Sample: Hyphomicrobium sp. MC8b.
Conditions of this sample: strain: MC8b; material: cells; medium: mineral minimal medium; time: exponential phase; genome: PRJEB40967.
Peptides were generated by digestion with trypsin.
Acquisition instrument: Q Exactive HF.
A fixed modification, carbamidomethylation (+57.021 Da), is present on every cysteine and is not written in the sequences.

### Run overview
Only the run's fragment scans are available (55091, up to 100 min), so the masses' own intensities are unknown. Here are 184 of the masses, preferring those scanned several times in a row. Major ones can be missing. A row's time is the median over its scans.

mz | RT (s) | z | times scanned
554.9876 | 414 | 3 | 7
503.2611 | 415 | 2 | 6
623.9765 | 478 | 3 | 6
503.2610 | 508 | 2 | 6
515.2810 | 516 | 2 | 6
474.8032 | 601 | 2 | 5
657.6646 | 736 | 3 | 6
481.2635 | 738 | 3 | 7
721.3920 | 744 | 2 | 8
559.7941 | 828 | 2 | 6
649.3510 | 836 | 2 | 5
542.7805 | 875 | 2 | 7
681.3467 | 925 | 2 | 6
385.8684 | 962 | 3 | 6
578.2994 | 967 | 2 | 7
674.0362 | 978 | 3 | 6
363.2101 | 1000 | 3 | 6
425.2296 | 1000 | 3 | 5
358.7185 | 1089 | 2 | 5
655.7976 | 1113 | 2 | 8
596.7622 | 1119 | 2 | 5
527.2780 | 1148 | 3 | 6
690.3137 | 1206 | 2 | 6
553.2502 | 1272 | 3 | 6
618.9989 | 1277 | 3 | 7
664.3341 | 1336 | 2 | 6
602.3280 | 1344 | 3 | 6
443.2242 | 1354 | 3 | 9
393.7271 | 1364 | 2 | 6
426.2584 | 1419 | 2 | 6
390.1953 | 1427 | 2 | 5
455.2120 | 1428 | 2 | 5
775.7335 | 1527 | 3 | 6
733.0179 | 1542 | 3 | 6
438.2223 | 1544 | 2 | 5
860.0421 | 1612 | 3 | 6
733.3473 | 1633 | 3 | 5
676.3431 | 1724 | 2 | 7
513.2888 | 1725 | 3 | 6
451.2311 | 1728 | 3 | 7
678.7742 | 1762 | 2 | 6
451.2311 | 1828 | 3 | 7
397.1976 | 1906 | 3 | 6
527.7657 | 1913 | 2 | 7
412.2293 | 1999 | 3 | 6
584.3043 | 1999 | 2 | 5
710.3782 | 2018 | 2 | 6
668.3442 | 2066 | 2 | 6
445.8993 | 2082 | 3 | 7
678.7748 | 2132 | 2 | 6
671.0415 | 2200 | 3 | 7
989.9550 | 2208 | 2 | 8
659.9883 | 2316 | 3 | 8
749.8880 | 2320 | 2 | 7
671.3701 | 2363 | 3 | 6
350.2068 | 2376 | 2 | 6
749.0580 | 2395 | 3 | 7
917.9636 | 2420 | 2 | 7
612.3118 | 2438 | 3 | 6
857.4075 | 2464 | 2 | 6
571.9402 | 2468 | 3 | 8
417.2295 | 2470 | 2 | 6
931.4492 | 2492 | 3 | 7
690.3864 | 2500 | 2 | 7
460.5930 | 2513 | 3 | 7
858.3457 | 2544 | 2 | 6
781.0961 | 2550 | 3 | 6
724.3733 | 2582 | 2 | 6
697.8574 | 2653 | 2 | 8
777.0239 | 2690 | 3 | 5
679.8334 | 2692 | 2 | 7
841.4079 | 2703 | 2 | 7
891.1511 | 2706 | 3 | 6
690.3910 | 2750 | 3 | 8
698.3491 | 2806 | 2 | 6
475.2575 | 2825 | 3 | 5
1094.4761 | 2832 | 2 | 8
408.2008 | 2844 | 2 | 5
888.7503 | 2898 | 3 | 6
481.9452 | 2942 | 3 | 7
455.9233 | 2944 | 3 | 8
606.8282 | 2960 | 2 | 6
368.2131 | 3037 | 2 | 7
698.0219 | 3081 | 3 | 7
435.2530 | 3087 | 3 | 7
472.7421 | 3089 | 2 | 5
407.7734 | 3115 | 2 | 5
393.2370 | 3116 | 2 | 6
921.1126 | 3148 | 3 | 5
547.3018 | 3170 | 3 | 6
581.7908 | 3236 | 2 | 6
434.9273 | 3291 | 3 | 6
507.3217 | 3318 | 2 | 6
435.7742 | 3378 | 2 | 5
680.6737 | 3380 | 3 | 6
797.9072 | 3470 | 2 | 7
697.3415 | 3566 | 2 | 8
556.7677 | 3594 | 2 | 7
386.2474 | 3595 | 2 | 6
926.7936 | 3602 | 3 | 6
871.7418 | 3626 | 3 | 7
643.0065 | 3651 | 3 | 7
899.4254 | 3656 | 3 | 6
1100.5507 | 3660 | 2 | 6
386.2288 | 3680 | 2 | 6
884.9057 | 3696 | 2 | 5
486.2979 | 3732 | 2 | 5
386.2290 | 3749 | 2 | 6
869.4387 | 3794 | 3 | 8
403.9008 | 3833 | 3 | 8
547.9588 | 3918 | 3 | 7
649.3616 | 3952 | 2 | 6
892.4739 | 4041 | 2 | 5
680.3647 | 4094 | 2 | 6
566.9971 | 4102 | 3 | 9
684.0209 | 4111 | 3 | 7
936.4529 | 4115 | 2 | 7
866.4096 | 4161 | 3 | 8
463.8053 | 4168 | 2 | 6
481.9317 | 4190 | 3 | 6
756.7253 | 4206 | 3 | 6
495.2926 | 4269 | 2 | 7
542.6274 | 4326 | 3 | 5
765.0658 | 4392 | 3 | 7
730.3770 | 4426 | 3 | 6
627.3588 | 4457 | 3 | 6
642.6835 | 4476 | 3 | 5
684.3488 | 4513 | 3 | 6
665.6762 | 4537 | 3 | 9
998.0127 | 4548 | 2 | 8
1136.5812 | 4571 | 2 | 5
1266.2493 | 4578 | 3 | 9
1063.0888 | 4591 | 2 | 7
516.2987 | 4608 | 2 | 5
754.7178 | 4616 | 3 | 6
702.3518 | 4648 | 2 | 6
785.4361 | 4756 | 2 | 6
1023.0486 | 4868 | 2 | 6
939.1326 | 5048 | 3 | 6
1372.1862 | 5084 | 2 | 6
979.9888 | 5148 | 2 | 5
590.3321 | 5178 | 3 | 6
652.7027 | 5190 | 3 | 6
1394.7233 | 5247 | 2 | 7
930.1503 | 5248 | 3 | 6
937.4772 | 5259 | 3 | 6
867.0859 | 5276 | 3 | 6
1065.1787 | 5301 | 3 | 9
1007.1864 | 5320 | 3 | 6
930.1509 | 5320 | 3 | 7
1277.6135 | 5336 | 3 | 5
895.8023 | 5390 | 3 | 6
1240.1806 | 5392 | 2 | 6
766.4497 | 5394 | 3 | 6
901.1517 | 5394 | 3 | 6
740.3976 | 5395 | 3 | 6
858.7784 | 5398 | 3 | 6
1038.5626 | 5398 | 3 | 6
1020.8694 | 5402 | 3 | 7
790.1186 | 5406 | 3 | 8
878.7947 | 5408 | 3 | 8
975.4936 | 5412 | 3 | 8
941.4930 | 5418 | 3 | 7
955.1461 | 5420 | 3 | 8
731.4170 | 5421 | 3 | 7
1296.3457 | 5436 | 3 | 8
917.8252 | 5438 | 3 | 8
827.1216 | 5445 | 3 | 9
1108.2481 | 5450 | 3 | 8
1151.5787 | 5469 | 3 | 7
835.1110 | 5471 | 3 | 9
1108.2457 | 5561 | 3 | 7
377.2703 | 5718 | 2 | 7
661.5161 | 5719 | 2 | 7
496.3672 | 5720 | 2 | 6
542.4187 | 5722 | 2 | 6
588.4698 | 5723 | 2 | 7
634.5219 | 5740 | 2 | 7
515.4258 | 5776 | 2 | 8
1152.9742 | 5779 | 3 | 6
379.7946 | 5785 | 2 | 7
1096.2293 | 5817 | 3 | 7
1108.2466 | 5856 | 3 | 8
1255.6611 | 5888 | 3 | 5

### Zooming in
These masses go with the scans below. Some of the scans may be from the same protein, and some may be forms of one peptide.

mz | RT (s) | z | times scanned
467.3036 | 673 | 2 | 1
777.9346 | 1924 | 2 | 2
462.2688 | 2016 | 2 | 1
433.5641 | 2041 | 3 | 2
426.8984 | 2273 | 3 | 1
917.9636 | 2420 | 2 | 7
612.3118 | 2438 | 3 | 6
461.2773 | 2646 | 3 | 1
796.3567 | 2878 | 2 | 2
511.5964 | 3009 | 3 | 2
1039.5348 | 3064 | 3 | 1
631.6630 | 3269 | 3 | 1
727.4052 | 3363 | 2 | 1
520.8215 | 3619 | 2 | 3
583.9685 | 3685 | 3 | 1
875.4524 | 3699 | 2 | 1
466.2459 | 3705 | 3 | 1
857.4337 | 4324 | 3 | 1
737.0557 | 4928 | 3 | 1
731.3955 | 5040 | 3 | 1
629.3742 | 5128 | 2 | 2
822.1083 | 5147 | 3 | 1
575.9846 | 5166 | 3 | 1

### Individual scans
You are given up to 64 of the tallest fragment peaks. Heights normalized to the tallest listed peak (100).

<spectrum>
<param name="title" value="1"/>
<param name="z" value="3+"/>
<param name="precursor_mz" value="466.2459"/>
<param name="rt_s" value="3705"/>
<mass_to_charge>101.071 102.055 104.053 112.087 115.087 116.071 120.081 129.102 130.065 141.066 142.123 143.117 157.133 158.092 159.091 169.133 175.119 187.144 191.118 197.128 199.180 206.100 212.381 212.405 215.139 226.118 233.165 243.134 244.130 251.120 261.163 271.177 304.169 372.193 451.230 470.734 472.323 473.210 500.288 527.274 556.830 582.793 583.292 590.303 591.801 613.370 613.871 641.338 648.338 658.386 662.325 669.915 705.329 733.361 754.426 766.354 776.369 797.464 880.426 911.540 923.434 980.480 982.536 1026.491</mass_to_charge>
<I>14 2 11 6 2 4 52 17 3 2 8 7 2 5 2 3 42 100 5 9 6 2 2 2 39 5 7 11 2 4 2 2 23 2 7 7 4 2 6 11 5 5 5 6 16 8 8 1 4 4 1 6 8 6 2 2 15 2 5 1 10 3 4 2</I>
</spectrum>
Interpreted peaks: 175.12 (y1 +R), 451.23 (y3 +FT[+27.9949]), 226.12 (y3++), 304.17 (y4++ +R), 470.73 (y7++ +FAD), 527.27 (y8++ +L), 591.80 (y9++ +E), 648.34 (y10++ +L), 215.14 (b2 +TL), 158.09 (y1-NH3), 590.30 (y4-NH3), 705.33 (y5-NH3), 776.37 (y6-NH3), 923.43 (y7-NH3), 582.79 (y9-H2O++), 583.29 (y9-NH3++), 197.13 (b2-H2O), 187.14 (a2), 243.13 (internal LE), 102.06 (E immonium), 112.09 (R-NH3 immonium), 120.08 (F immonium)
Top hit: TLELFADRFT[+27.9949]R
Match confidence: good

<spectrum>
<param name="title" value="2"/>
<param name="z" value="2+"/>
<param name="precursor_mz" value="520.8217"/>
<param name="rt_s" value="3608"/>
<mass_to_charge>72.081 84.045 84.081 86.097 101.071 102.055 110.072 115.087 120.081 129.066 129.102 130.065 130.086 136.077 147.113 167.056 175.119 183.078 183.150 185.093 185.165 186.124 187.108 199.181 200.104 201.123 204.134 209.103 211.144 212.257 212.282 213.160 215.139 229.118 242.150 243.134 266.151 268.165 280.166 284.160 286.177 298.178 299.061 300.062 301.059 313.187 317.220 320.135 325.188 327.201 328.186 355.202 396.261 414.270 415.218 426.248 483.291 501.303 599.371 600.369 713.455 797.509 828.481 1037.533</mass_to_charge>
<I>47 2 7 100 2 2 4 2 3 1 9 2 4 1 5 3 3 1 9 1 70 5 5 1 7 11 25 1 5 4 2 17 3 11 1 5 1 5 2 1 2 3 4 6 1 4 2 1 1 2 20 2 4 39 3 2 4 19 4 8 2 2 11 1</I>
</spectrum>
Interpreted peaks: 147.11 (y1 +K), 204.13 (y2 +G), 317.22 (y3 +L), 414.27 (y4 +P), 501.30 (y5 +S), 600.37 (y6 +V), 713.46 (y7 +I), 828.48 (y8 +D), 213.16 (b2 +VI), 328.19 (b3 +D), 129.10 (y1-H2O), 130.09 (y1-NH3), 186.12 (y2-H2O), 187.11 (y2-NH3), 396.26 (y4-H2O), 483.29 (y5-H2O), 242.15 (y5-H2O++), 185.17 (a2), 183.15 (internal PL-CO), 185.09 (internal SP), 201.12 (internal ID-CO), 211.14 (internal PL), 229.12 (internal ID), 266.15 (internal VSP-H2O), 268.17 (internal PLG), 280.17 (internal SPL-H2O), 284.16 (internal VSP), 298.18 (internal SPL), 415.22 (internal DIVS), 72.08 (V immonium), 84.08 (K-NH3 immonium), 86.10 (L/I immonium)
Top hit: VIDIVSPLGK
Match confidence: firm

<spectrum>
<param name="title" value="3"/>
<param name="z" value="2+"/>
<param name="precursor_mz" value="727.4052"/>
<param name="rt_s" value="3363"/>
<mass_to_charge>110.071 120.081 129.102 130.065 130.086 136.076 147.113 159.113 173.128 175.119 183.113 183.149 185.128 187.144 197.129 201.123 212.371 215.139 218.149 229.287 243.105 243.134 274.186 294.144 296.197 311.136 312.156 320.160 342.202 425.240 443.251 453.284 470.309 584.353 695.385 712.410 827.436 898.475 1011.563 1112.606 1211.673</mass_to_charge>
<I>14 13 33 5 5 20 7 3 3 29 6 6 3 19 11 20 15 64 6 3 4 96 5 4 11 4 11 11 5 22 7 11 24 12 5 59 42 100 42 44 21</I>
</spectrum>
Interpreted peaks: 175.12 (y1 +R), 274.19 (y2 +V), 470.31 (y4 +PV), 584.35 (y5 +N), 712.41 (y6 +Q), 827.44 (y7 +D), 898.48 (y8 +A), 1011.56 (y9 +I), 1112.61 (y10 +T), 1211.67 (y11 +V), 243.13 (b2 +IE), 342.20 (b3 +V), 443.25 (b4 +T), 453.28 (y4-NH3), 695.39 (y6-NH3), 425.24 (b4-H2O), 215.14 (a2), 173.13 (internal VT-CO), 183.11 (internal VT-H2O), 185.13 (internal IA), 197.13 (internal PV), 201.12 (internal VT), 296.20 (internal PVV)
Top hit: IEVTIADQNPVVR
Match confidence: firm

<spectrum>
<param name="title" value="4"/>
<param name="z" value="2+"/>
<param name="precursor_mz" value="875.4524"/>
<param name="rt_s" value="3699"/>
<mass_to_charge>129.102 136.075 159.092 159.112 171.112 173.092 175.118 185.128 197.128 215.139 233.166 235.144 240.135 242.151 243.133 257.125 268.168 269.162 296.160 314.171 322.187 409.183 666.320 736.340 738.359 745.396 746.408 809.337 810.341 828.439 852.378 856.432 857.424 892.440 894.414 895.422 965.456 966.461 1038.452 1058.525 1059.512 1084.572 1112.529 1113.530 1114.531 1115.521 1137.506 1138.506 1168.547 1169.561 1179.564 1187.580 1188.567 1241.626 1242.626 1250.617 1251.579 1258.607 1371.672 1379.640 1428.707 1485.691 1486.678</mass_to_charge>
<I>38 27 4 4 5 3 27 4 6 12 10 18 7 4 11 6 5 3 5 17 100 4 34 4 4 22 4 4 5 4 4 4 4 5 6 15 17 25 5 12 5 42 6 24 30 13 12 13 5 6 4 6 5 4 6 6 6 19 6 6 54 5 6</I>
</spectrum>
Interpreted peaks: 175.12 (y1 +R), 322.19 (y2 +F), 666.32 (y6), 852.38 (y8 +AD), 965.46 (y9 +L), 1179.56 (y11 +DV), 1084.57 (b10), 1242.63 (b12 +GT), 1428.71 (b14 +AD), 233.17 (a2)
Top hit: FIPGRDVLADGTADFR
Match confidence: good
Probably mixed in: EIAIAETEM[+15.9949]PGLMATR, charge 2, m/z 874.93; its peaks: 243.13 (b2), 314.17 (b3), 745.40 (y7), 857.42 (b8), 892.44 (y8)

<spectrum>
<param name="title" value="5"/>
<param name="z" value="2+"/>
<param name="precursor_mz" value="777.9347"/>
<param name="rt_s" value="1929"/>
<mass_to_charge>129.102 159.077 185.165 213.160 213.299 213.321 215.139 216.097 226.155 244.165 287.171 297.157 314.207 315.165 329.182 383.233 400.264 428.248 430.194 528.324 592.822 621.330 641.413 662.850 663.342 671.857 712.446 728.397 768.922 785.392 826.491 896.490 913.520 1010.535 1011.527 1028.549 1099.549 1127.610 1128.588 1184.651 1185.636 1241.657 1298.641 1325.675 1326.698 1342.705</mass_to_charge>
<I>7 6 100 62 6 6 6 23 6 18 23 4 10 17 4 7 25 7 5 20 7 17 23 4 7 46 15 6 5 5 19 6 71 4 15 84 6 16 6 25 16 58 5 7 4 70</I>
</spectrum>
Interpreted peaks: 244.17 (y2 +PK), 400.26 (y3 +R), 528.32 (y4 +Q), 641.41 (y5 +L), 712.45 (y6 +A), 826.49 (y7 +N), 913.52 (y8 +S), 1028.55 (y9 +D), 1127.61 (y10 +V), 592.82 (y11++ +G), 1241.66 (y12 +G), 621.33 (y12++), 1342.71 (y13 +T), 671.86 (y13++), 728.40 (y14++ +L), 213.16 (b2 +VL), 314.21 (b3 +T), 428.25 (b5 +GG), 129.10 (y1-H2O), 226.16 (y2-H2O), 896.49 (y8-NH3), 1011.53 (y9-NH3), 1325.68 (y13-NH3), 662.85 (y13-H2O++), 663.34 (y13-NH3++), 185.17 (a2), 768.92 (p-H2O++), 159.08 (internal TG), 215.14 (internal LT), 216.10 (internal TGG), 315.17 (internal TGGV), 329.18 (internal LTGG)
Top hit: VLTGGVDSNALQRPK
Match confidence: firm

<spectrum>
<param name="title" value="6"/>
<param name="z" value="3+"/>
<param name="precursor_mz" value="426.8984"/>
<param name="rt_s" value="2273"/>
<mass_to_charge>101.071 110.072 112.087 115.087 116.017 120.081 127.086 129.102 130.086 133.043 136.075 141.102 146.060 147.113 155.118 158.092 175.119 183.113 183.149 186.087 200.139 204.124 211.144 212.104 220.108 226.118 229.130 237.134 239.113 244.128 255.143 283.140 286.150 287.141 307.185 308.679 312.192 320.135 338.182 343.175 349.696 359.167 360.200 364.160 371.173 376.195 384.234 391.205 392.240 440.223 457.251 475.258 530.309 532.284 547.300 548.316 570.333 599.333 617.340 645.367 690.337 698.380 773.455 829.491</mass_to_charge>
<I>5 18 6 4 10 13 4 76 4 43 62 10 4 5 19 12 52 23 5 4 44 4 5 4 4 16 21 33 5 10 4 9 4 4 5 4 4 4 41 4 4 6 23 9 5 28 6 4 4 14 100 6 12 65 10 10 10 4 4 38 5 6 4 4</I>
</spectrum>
Interpreted peaks: 175.12 (y1 +R), 376.20 (y3 +SN), 475.26 (y4 +V), 532.28 (y5 +G), 645.37 (y6 +L), 773.46 (y7 +K), 391.21 (b3 +NLY), 158.09 (y1-NH3), 359.17 (y3-NH3), 457.25 (y4-H2O), 229.13 (y4-H2O++), 200.14 (a2), 244.13 (internal DK), 112.09 (R-NH3 immonium), 136.08 (Y immonium)
Top hit: NLYDKLGVSNR
Match confidence: firm

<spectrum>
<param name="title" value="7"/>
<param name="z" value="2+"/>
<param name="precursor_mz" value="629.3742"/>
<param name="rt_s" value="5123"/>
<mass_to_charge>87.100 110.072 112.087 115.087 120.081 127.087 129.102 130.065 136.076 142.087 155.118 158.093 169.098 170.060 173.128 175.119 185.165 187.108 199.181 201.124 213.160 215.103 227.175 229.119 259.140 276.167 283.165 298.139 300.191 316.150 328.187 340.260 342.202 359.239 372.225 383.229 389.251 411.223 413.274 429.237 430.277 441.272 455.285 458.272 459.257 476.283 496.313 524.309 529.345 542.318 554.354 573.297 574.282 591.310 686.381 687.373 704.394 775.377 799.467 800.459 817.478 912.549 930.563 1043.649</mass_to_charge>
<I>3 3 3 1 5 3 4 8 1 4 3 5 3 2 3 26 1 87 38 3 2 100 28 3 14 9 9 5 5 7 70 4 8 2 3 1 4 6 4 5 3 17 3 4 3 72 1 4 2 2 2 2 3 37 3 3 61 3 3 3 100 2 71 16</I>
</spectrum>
Interpreted peaks: nothing assigned
Top hit: none found

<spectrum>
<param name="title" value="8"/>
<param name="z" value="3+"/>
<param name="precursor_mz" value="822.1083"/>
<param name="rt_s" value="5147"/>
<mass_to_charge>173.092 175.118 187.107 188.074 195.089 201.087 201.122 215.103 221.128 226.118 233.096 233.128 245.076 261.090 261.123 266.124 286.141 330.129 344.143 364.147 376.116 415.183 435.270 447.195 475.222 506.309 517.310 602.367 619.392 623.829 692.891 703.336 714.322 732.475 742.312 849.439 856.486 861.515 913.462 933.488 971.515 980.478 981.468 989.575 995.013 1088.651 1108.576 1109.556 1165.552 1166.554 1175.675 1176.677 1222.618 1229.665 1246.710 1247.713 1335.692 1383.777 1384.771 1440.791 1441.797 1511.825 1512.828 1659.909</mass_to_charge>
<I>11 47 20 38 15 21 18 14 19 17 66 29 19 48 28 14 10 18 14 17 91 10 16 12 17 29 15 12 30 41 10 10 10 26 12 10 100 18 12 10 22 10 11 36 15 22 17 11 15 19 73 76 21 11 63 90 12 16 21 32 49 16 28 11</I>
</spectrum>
Interpreted peaks: 175.12 (y1 +R), 517.31 (y5), 856.49 (y8 +PLE), 971.52 (y9 +D), 1108.58 (y10 +H), 1222.62 (y11 +N), 1335.69 (y12 +L), 201.12 (b2 +LS)
Top hit: LSLPYVDIDLLNHDPLEGLTAR
Match confidence: good
Probably mixed in: MEDVAEEFAGHASVQEILAFIR, charge 3, m/z 821.40; its peaks: 261.09 (b2), 376.12 (b3), 435.27 (y3), 506.31 (y4), 619.39 (y5), 732.48 (y6), 861.52 (y7), 989.58 (y8), 1088.65 (y9), 1175.68 (y10), 1246.71 (y11), 1383.78 (y12), 1440.79 (y13), 1511.83 (y14)

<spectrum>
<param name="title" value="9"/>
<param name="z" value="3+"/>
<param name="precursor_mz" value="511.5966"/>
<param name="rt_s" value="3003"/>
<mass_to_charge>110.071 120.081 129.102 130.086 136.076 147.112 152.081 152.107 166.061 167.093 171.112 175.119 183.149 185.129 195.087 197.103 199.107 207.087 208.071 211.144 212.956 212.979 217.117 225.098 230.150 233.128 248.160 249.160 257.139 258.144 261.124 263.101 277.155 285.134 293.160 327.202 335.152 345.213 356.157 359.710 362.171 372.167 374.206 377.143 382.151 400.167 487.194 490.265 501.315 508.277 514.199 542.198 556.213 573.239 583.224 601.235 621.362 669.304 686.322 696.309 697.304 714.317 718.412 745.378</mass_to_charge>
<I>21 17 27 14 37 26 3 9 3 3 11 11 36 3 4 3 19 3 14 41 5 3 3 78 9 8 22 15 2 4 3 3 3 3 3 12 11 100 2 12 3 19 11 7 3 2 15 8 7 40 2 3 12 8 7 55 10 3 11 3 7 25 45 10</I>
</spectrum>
Interpreted peaks: 147.11 (y1 +K), 248.16 (y2 +T), 345.21 (y3 +P), 508.28 (y4 +Y), 621.36 (y5 +L), 718.41 (y6 +P), 359.71 (y6++), 225.10 (b2 +SH), 372.17 (b3 +F), 487.19 (b4 +D), 601.24 (b5 +N), 714.32 (b6 +L), 129.10 (y1-H2O), 130.09 (y1-NH3), 230.15 (y2-H2O), 327.20 (y3-H2O), 490.27 (y4-H2O), 207.09 (b2-H2O), 583.22 (b5-H2O), 696.31 (b6-H2O), 197.10 (a2), 573.24 (a5), 686.32 (a6), 171.11 (internal TP-CO), 183.15 (internal PL-CO), 199.11 (internal TP), 211.14 (internal PL), 233.13 (internal YP-CO), 249.16 (internal LY-CO), 257.14 (internal HF-CO), 261.12 (internal YP), 263.10 (internal FD), 277.16 (internal LY), 285.13 (internal HF), 362.17 (internal YPT), 374.21 (internal PLY), 377.14 (internal FDN), 110.07 (H immonium), 120.08 (F immonium), 136.08 (Y immonium)
Top hit: SHFDNLTPLYPTK
Match confidence: firm

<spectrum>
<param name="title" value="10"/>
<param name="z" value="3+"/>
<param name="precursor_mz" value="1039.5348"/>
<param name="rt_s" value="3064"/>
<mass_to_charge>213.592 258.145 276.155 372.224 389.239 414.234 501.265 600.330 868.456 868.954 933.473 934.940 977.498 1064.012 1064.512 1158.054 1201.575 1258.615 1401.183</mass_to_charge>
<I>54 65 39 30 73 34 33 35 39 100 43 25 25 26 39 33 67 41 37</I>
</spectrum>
Interpreted peaks: 276.16 (y2 +EK), 389.24 (y3 +I), 868.46 (y15++), 1064.01 (y18++ +FDE), 1158.05 (y20++ +ST), 1201.58 (y21++ +S), 372.22 (b4), 501.27 (b5 +E), 600.33 (b6 +V), 977.50 (b18++), 258.15 (y2-H2O), 414.23 (internal VKGE), 868.95 (y15++ 13C), 1064.51 (y18++ 13C)
Top hit: SVKGEVISSTFDEPPSRHVQVSEMVIEK with an M+2 precursor
Match confidence: fair
Close rivals: SVKGEVISSTFDEPPSRHVQ[+0.9840]VSEMVIEK with an M+1 precursor - speculative

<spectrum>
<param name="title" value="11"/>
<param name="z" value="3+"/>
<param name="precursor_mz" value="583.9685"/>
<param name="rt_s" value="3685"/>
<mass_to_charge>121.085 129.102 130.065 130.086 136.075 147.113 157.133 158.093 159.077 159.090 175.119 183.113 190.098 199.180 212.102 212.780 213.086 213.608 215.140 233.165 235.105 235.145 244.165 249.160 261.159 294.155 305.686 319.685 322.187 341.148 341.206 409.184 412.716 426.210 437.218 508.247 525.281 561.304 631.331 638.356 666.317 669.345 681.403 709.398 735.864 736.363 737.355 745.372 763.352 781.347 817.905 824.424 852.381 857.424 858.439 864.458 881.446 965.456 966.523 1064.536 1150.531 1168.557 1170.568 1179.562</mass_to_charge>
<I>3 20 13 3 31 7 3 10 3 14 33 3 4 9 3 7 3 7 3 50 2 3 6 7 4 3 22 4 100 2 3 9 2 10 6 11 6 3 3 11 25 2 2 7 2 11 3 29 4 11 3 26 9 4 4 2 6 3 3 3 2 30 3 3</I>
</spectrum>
Same neutral mass as scan 4, in a different charge state and at about the same time. Recurring here: scan 4's y1, y2, y6, y8 and y11.
Interpreted peaks: 175.12 (y1 +R), 322.19 (y2 +F), 437.22 (y3 +D), 508.25 (y4 +A), 666.32 (y6 +GT), 781.35 (y7 +D), 852.38 (y8 +A), 1064.54 (y10 +VL), 1179.56 (y11 +D), 745.37 (y14++ +PGR), 261.16 (b2 +FI), 158.09 (y1-NH3), 736.36 (y14-H2O++), 233.17 (a2), 159.08 (internal GT), 426.21 (internal PGRD), 638.36 (internal PGRDVL)
Top hit: FIPGRDVLADGTADFR
Match confidence: firm

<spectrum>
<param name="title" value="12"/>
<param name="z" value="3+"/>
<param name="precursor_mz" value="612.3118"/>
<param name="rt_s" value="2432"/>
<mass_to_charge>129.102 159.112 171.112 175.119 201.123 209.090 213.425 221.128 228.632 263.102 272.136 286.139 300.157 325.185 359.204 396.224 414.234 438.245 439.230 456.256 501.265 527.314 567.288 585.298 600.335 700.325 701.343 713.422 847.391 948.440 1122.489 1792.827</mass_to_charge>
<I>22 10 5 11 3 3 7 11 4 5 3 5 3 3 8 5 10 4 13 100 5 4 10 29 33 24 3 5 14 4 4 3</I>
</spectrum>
Interpreted peaks: 175.12 (y1 +R), 359.20 (y3 +PS), 456.26 (y4 +P), 228.63 (y4++), 585.30 (y5 +E), 700.33 (y6 +D), 847.39 (y7 +F), 948.44 (y8 +T), 501.27 (b5), 600.34 (b6 +V), 713.42 (b7 +I), 438.25 (y4-H2O), 439.23 (y4-NH3), 567.29 (y5-H2O), 159.11 (a2), 201.12 (internal IS), 263.10 (internal FD), 286.14 (internal GEV), 414.23 (internal VKGE)
Top hit: SVKGEVISSTFDEPPSR
Match confidence: firm

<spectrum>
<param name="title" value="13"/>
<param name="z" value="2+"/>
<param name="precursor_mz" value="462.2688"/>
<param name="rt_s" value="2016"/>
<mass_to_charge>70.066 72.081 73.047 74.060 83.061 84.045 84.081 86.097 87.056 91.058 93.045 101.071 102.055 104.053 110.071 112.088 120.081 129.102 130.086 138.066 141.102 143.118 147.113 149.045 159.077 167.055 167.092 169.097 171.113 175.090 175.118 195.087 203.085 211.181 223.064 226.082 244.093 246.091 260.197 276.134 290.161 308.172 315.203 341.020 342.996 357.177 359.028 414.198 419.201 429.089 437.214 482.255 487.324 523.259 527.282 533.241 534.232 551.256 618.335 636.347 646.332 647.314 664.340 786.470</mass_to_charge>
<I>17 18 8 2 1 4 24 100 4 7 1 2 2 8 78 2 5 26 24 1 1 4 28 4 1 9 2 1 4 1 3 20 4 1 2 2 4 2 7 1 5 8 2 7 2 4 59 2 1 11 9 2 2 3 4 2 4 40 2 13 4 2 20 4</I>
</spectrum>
Interpreted peaks: 147.11 (y1 +K), 260.20 (y2 +L), 487.32 (y4 +NL), 786.47 (y7 +GIE), 195.09 (b2 +HG), 308.17 (b3 +I), 437.21 (b4 +E), 551.26 (b5 +N), 276.13 (b5++), 664.34 (b6 +L), 129.10 (y1-H2O), 130.09 (y1-NH3), 290.16 (b3-H2O), 419.20 (b4-H2O), 533.24 (b5-H2O), 534.23 (b5-NH3), 646.33 (b6-H2O), 647.31 (b6-NH3), 167.09 (a2), 523.26 (a5), 636.35 (a6), 143.12 (internal GI-CO), 171.11 (internal GI), 226.08 (internal EN-H2O), 244.09 (internal EN), 357.18 (internal IEN), 414.20 (internal GIEN), 84.05 (E-H2O immonium), 84.08 (K-NH3 immonium), 86.10 (L/I immonium), 87.06 (N immonium), 102.06 (E immonium), 110.07 (H immonium)
Top hit: HGIENLLK
Match confidence: firm

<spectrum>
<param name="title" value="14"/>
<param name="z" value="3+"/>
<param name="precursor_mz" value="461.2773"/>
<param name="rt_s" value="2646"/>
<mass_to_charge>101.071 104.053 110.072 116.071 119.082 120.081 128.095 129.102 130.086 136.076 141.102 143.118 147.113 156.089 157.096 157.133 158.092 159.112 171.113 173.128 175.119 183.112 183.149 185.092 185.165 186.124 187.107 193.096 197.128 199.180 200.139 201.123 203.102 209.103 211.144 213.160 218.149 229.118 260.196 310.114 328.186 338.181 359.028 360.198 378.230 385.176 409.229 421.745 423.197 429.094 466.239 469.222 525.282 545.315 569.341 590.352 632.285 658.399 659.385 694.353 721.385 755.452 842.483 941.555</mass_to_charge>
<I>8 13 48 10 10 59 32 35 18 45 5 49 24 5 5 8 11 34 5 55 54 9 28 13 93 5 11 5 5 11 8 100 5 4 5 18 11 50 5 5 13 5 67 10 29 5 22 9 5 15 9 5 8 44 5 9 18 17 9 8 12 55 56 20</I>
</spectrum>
Against scan 2, the neutral mass is about 341.18 Da heavier. The peaks in common include that scan's b2 and b3. Moved by the same mass: scan 2's y2 to 545.32 (y5 here), y3 to 658.40 (y6 here), y4 to 755.45 (y7 here), y5 to 842.48 (y8 here), y6 to 941.56 (y9 here).
Interpreted peaks: 175.12 (y1 +R), 360.20 (y3 +GQ), 545.32 (y5 +GK), 658.40 (y6 +L), 755.45 (y7 +P), 378.23 (y7++), 842.48 (y8 +S), 421.75 (y8++), 941.56 (y9 +V), 213.16 (b2 +VI), 328.19 (b3 +D), 158.09 (y1-NH3), 185.17 (a2), 101.07 (Q immonium)
Top hit: VIDIVSPLGKGQR
Match confidence: firm

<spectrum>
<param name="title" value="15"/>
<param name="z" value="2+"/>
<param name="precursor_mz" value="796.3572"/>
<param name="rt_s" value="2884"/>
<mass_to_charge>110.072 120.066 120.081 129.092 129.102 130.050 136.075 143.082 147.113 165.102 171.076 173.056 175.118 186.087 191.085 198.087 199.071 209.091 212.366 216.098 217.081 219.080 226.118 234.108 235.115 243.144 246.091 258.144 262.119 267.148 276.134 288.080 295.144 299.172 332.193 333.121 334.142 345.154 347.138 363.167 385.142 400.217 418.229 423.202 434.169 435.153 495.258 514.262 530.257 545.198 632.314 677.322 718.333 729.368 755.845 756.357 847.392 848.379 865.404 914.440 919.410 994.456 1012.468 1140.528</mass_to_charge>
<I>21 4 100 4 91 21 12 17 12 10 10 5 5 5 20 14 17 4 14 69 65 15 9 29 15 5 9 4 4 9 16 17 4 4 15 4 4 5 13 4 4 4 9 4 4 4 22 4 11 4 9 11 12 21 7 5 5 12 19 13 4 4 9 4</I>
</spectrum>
Interpreted peaks: 120.07 (y1 +T), 234.11 (y2 +N), 418.23 (b4), 718.33 (b7 +NGE), 865.40 (b8 +F), 1012.47 (b9 +F), 1140.53 (b10 +Q), 216.10 (y2-H2O), 217.08 (y2-NH3), 347.14 (y3-H2O), 434.17 (y4-H2O), 435.15 (y4-NH3), 171.08 (b2-H2O), 299.17 (b3-H2O), 400.22 (b4-H2O), 514.26 (b5-H2O), 847.39 (b8-H2O), 848.38 (b8-NH3), 994.46 (b9-H2O), 191.09 (internal SM-CO), 219.08 (internal SM), 246.09 (internal MN), 267.15 (internal FF-CO), 276.13 (internal FQ), 295.14 (internal FF), 333.12 (internal SMN), 334.14 (internal GEF), 345.15 (internal FQS-H2O), 363.17 (internal FQS), 423.20 (internal FFQ), 120.08 (F immonium)
Top hit: STKTNGEFFQSMNT
Match confidence: firm

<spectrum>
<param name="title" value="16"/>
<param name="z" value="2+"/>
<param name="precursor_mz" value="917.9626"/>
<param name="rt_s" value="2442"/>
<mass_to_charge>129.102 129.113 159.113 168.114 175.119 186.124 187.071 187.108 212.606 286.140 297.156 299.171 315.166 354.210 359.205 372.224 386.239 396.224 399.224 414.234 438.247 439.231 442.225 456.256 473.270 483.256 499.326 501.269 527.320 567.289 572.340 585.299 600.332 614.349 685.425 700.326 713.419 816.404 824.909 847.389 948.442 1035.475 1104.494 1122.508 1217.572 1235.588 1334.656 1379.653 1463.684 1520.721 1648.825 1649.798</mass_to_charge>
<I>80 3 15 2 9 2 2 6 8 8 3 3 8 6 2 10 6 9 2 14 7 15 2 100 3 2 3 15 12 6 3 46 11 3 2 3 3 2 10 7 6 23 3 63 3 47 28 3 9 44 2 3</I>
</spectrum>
The same neutral mass as scan 12, in a different charge state and at about the same time. Shared peaks include that scan's b7, y1, y3, y4, y5, y6, y7 and y8.
Interpreted peaks: 175.12 (y1 +R), 359.21 (y3 +PS), 456.26 (y4 +P), 585.30 (y5 +E), 700.33 (y6 +D), 847.39 (y7 +F), 948.44 (y8 +T), 1035.48 (y9 +S), 1122.51 (y10 +S), 1235.59 (y11 +I), 1334.66 (y12 +V), 1463.68 (y13 +E), 1520.72 (y14 +G), 1648.83 (y15 +K), 824.91 (y15++), 187.11 (b2 +SV), 372.22 (b4 +KG), 501.27 (b5 +E), 600.33 (b6 +V), 713.42 (b7 +I), 1379.65 (b13), 438.25 (y4-H2O), 439.23 (y4-NH3), 567.29 (y5-H2O), 1104.49 (y10-H2O), 1217.57 (y11-H2O), 816.40 (y15-NH3++), 354.21 (b4-H2O), 483.26 (b5-H2O), 159.11 (a2), 473.27 (a5), 572.34 (a6), 685.43 (a7), 186.12 (internal KG), 187.07 (internal GE), 286.14 (internal GEV), 297.16 (internal KGE-H2O), 315.17 (internal KGE), 399.22 (internal GEVI), 414.23 (internal VKGE), 129.11 (R immonium)
Top hit: SVKGEVISSTFDEPPSR
Match confidence: firm

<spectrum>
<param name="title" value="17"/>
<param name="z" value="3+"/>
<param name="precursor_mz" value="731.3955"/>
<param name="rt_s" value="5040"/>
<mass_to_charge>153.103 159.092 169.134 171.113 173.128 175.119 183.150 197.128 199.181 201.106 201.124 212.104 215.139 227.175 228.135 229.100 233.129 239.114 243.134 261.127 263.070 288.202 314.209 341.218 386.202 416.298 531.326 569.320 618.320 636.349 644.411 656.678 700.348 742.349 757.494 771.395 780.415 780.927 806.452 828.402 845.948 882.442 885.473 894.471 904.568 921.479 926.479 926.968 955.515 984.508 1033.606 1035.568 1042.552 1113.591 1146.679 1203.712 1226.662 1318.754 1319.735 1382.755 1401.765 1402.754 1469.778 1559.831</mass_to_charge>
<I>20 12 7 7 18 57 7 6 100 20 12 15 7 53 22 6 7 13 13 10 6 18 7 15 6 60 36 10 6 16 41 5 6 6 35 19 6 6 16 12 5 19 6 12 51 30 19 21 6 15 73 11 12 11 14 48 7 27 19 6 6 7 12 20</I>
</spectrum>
Interpreted peaks: 175.12 (y1 +R), 288.20 (y2 +L), 416.30 (y3 +K), 531.33 (y4 +D), 644.41 (y5 +I), 757.49 (y6 +L), 904.57 (y7 +F), 1033.61 (y8 +E), 1146.68 (y9 +I), 227.18 (b2 +IL), 341.22 (b3 +N), 199.18 (a2), 201.11 (internal PM-CO), 212.10 (internal NP), 215.14 (internal IE-CO), 228.14 (internal LN), 229.10 (internal PM), 243.13 (internal IE)
Top hit: ILNPMGTMDAIEFLIDKLR with an M+2 precursor
Match confidence: firm

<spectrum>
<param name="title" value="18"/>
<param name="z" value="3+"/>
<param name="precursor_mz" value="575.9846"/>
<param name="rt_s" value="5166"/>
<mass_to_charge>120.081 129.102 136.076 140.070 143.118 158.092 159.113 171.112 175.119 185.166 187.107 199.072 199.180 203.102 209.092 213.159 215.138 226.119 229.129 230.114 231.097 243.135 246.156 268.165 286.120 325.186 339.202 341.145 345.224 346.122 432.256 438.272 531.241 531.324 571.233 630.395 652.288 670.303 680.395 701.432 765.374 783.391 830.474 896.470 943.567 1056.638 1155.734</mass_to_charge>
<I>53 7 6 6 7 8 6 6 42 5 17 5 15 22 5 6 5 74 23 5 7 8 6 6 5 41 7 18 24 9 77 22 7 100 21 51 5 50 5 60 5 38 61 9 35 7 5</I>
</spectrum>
Interpreted peaks: 175.12 (y1 +R), 246.16 (y2 +A), 345.22 (y3 +V), 432.26 (y4 +S), 531.32 (y5 +V), 630.40 (y6 +V), 701.43 (y7 +A), 830.47 (y8 +E), 1056.64 (y10 +LL), 231.10 (b2 +TE), 346.12 (b3 +D), 571.23 (b5 +PQ), 670.30 (b6 +V), 783.39 (b7 +L), 896.47 (b8 +L), 158.09 (y1-NH3), 229.13 (y2-NH3), 652.29 (b6-H2O), 765.37 (b7-H2O), 203.10 (a2), 143.12 (internal AV-CO), 159.11 (internal VS-CO), 171.11 (internal AV), 185.17 (internal VL-CO), 187.11 (internal VS), 213.16 (internal VL), 215.14 (internal LE-CO), 226.12 (internal PQ), 243.14 (internal LE), 325.19 (internal PQV), 341.15 (internal DPQ), 438.27 (internal PQVL), 680.40 (internal PQVLLE)
Top hit: TEDPQVLLEAVVSVAR
Match confidence: firm

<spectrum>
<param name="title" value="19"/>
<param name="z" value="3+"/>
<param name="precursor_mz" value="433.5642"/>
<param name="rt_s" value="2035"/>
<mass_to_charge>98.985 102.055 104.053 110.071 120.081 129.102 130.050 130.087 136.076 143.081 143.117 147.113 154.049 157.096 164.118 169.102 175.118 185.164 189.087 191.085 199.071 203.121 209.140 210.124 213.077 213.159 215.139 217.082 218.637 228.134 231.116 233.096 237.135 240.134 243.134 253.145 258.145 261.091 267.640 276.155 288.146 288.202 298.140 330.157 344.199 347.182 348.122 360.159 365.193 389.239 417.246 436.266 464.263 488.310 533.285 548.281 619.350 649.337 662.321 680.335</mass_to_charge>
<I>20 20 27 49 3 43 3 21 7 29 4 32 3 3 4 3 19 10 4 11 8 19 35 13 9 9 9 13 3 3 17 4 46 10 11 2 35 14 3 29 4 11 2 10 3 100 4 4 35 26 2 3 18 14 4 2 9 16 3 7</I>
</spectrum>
Interpreted peaks: 147.11 (y1 +K), 276.16 (y2 +E), 389.24 (y3 +I), 488.31 (y4 +V), 619.35 (y5 +M), 237.14 (b2 +HV), 365.19 (b3 +Q), 464.26 (b4 +V), 680.34 (b6 +SE), 129.10 (y1-H2O), 130.09 (y1-NH3), 258.15 (y2-H2O), 347.18 (b3-H2O), 533.29 (b5-H2O), 267.64 (b5-NH3++), 662.32 (b6-H2O), 209.14 (a2), 436.27 (a4), 185.16 (internal VI-CO), 189.09 (internal SE-CO), 199.07 (internal SE-H2O), 203.12 (internal MV-CO), 213.16 (internal VI), 215.14 (internal IE-CO), 217.08 (internal SE), 228.13 (internal VQ), 231.12 (internal MV), 233.10 (internal EM-CO), 243.13 (internal IE), 261.09 (internal EM), 344.20 (internal MVI), 348.12 (internal SEM), 360.16 (internal EMV), 102.06 (E immonium), 104.05 (M immonium), 110.07 (H immonium)
Top hit: HVQVSEMVIEK
Match confidence: firm

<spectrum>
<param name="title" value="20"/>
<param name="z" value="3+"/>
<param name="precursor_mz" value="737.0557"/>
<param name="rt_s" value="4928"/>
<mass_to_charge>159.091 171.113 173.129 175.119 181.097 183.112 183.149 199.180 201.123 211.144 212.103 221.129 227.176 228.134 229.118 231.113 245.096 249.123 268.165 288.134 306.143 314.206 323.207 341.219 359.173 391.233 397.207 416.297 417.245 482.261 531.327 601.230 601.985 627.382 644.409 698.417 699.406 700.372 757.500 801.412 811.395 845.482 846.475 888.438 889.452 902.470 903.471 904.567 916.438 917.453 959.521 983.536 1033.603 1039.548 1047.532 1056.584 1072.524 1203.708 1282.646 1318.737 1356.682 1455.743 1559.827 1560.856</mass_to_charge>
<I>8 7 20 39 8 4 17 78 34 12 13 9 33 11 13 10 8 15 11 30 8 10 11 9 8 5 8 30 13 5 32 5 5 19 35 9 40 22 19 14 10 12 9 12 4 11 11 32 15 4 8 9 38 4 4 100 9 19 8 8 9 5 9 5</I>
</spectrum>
Interpreted peaks: 175.12 (y1 +R), 416.30 (y3 +KL), 531.33 (y4 +D), 644.41 (y5 +I), 757.50 (y6 +L), 904.57 (y7 +F), 1033.60 (y8 +E), 1047.53 (y18++), 227.18 (b2 +IL), 627.38 (y5-NH3), 199.18 (a2), 314.21 (a3)
Top hit: ILN[+0.9840]PM[+15.9949]GTMDAIEFLIDKLR with an M+2 precursor
Match confidence: tentative
Close rivals: ILNPMGTM[+15.9949]DAIEFLIDKLR with an M+3 precursor - speculative; ILNPM[+15.9949]GTMDAIEFLIDKLR with an M+3 precursor - speculative

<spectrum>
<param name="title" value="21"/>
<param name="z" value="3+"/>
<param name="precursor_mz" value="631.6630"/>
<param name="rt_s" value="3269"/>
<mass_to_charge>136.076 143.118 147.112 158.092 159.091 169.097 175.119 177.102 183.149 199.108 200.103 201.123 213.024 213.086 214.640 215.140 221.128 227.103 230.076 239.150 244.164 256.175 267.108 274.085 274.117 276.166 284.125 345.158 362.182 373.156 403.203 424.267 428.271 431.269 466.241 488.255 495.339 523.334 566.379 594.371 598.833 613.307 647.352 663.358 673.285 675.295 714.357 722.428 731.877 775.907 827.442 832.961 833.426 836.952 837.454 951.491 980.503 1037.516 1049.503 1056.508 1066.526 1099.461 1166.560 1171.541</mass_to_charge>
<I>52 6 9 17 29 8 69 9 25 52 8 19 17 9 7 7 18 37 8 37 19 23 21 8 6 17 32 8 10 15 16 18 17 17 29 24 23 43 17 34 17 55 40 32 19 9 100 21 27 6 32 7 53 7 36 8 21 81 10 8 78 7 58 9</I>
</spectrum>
Interpreted peaks: 175.12 (y1 +R), 466.24 (y4 +SGF), 613.31 (y5 +F), 714.36 (y6 +T), 827.44 (y7 +I), 1056.51 (y10 +GGD), 1171.54 (y11 +D), 256.18 (b2 +VR), 424.27 (b4 +PA), 523.33 (b5 +V), 594.37 (b6 +A), 722.43 (b7 +Q), 837.45 (b8 +D), 951.49 (b10 +GG), 1066.53 (b11 +D), 158.09 (y1-NH3), 362.18 (y3-NH3), 239.15 (b2-NH3), 1049.50 (b11-NH3), 495.34 (a5), 566.38 (a6), 169.10 (internal PA), 200.10 (internal AQ), 215.14 (internal IT), 230.08 (internal DGG)
Top hit: VRPAVAQDGGDITFSGFR
Match confidence: good

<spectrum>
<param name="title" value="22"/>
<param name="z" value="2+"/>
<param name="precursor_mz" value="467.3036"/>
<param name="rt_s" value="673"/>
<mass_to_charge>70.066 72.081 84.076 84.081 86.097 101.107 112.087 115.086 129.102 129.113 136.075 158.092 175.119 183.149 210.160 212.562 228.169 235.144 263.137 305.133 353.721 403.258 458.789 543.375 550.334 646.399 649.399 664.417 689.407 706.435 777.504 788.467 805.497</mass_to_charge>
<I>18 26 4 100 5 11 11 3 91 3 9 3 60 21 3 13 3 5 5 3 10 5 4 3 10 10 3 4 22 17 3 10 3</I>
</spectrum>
Interpreted peaks: 175.12 (y1 +R), 543.38 (y4 +VLR), 706.44 (y5 +Y), 353.72 (y5++), 805.50 (y6 +V), 403.26 (y6++), 228.17 (b2 +KV), 158.09 (y1-NH3), 689.41 (y5-NH3), 788.47 (y6-NH3), 210.16 (b2-H2O), 101.11 (a1), 458.79 (p-NH3++), 72.08 (V immonium), 84.08 (K-NH3 immonium), 86.10 (L/I immonium), 112.09 (R-NH3 immonium), 129.11 (R immonium), 136.08 (Y immonium)
Top hit: KVYVLRR
Match confidence: fair

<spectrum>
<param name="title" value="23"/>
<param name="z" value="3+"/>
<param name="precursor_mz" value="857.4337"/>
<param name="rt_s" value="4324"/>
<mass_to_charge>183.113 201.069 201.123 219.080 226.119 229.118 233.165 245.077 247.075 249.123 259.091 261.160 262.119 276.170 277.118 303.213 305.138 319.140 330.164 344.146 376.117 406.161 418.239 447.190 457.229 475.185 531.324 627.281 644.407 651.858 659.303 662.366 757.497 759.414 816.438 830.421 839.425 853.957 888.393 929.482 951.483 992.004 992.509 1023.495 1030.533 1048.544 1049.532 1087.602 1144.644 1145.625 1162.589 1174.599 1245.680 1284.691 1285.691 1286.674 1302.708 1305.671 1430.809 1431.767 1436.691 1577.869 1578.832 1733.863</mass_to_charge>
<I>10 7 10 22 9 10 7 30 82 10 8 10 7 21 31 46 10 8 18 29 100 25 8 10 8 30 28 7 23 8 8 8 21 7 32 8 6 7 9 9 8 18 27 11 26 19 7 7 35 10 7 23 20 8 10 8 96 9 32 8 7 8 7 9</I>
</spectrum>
Interpreted peaks: 303.21 (y2 +RK), 418.24 (y3 +D), 531.32 (y4 +L), 644.41 (y5 +I), 757.50 (y6 +I), 1087.60 (y9 +NSE), 1144.64 (y10 +G), 1245.68 (y11 +T), 1302.71 (y12 +G), 651.86 (y12++), 1430.81 (y13 +K), 1577.87 (y14 +F), 853.96 (y15++ +E), 992.00 (y17++ +FE), 1048.54 (y18++ +I), 1162.59 (y20++ +EV), 247.08 (b2 +MD), 376.12 (b3 +E), 475.19 (b4 +V), 1284.69 (y12-H2O), 1285.69 (y12-NH3), 219.08 (a2), 447.19 (a4), 201.12 (internal EV-CO), 229.12 (internal EV), 233.17 (internal IF-CO), 245.08 (internal DE), 249.12 (internal FE-CO), 259.09 (internal EE), 261.16 (internal IF), 276.17 (internal FK), 277.12 (internal FE), 330.16 (internal SEI), 344.15 (internal DEV), 406.16 (internal FEE), 457.23 (internal DEVI), 992.51 (y17++ 13C)
Top hit: MDEVIFEEFKGTGNSEIILDRK
Match confidence: firm

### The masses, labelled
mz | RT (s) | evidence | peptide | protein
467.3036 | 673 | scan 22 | KVYVLRR (uncertain) | rho, if the peptide is right
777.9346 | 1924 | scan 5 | VLTGGVDSNALQRPK | rho
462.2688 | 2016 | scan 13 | HGIENLLK | Fe-S cluster biogenesis protein NfuA, 4Fe-4S-binding domain (A0A1I7NTS0)
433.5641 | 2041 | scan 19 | HVQVSEMVIEK | rho
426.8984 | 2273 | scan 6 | NLYDKLGVSNR | Two component transcriptional regulator, LuxR family (A0A1I7NRV3)
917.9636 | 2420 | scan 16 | SVKGEVISSTFDEPPSR | rho
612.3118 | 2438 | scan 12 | SVKGEVISSTFDEPPSR | rho
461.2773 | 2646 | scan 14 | VIDIVSPLGKGQR | rho
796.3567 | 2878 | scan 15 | STKTNGEFFQSMNT | rho
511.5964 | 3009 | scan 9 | SHFDNLTPLYPTK | rho
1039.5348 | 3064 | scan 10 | SVKGEVISSTFDEPPSRHVQVSEMVIEK with an M+2 precursor (uncertain) | rho
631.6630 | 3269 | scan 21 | VRPAVAQDGGDITFSGFR | Fe-S cluster biogenesis protein NfuA, 4Fe-4S-binding domain (A0A1I7NTS0)
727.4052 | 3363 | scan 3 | IEVTIADQNPVVR | Two component transcriptional regulator, LuxR family (A0A1I7NRV3)
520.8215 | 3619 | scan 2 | VIDIVSPLGK | rho
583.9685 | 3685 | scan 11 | FIPGRDVLADGTADFR | Fe-S cluster biogenesis protein NfuA, 4Fe-4S-binding domain (A0A1I7NTS0)
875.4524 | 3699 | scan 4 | FIPGRDVLADGTADFR | Fe-S cluster biogenesis protein NfuA, 4Fe-4S-binding domain (A0A1I7NTS0)
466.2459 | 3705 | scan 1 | TLELFADRFT[+27.9949]R | Transcriptional regulator, ArsR family (A0A1I7NWI7)
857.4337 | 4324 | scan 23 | MDEVIFEEFKGTGNSEIILDRK | rho
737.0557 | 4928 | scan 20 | ILN[+0.9840]PM[+15.9949]GTMDAIEFLIDKLR with an M+2 precursor (modification uncertain) | rho
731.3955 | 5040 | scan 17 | ILNPMGTMDAIEFLIDKLR with an M+2 precursor | rho
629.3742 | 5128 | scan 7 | unlabelled | -
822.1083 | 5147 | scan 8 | LSLPYVDIDLLNHDPLEGLTAR | Two component transcriptional regulator, LuxR family (A0A1I7NRV3)
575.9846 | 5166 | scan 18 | TEDPQVLLEAVVSVAR | Two component transcriptional regulator, LuxR family (A0A1I7NRV3)

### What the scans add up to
- Scans 2, 5, 9, 10, 12, 14, 15, 16, 17, 19, 20 and 23: 10 peptides of Transcription termination factor Rho (rho, N0BBI6, Hyphomicrobium denitrificans). These scans cover residues 131-143, 161-173, 222-249, 284-298, 327-348 and 386-418 of its 418 residues. Scan 22 may belong here too.
- Scans 3, 6, 8 and 18: 4 peptides of Two component transcriptional regulator, LuxR family (SAMN04488557_3115, A0A1I7NRV3, Hyphomicrobium facile). These scans cover residues 5-17, 108-123, 126-147 and 181-191 of its 207 residues.
- Scans 4, 11, 13 and 21: 3 peptides of Fe-S cluster biogenesis protein NfuA, 4Fe-4S-binding domain (SAMN04488557_3465, A0A1I7NTS0, Hyphomicrobium facile). These scans cover residues 16-31, 124-141 and 165-172 of its 184 residues.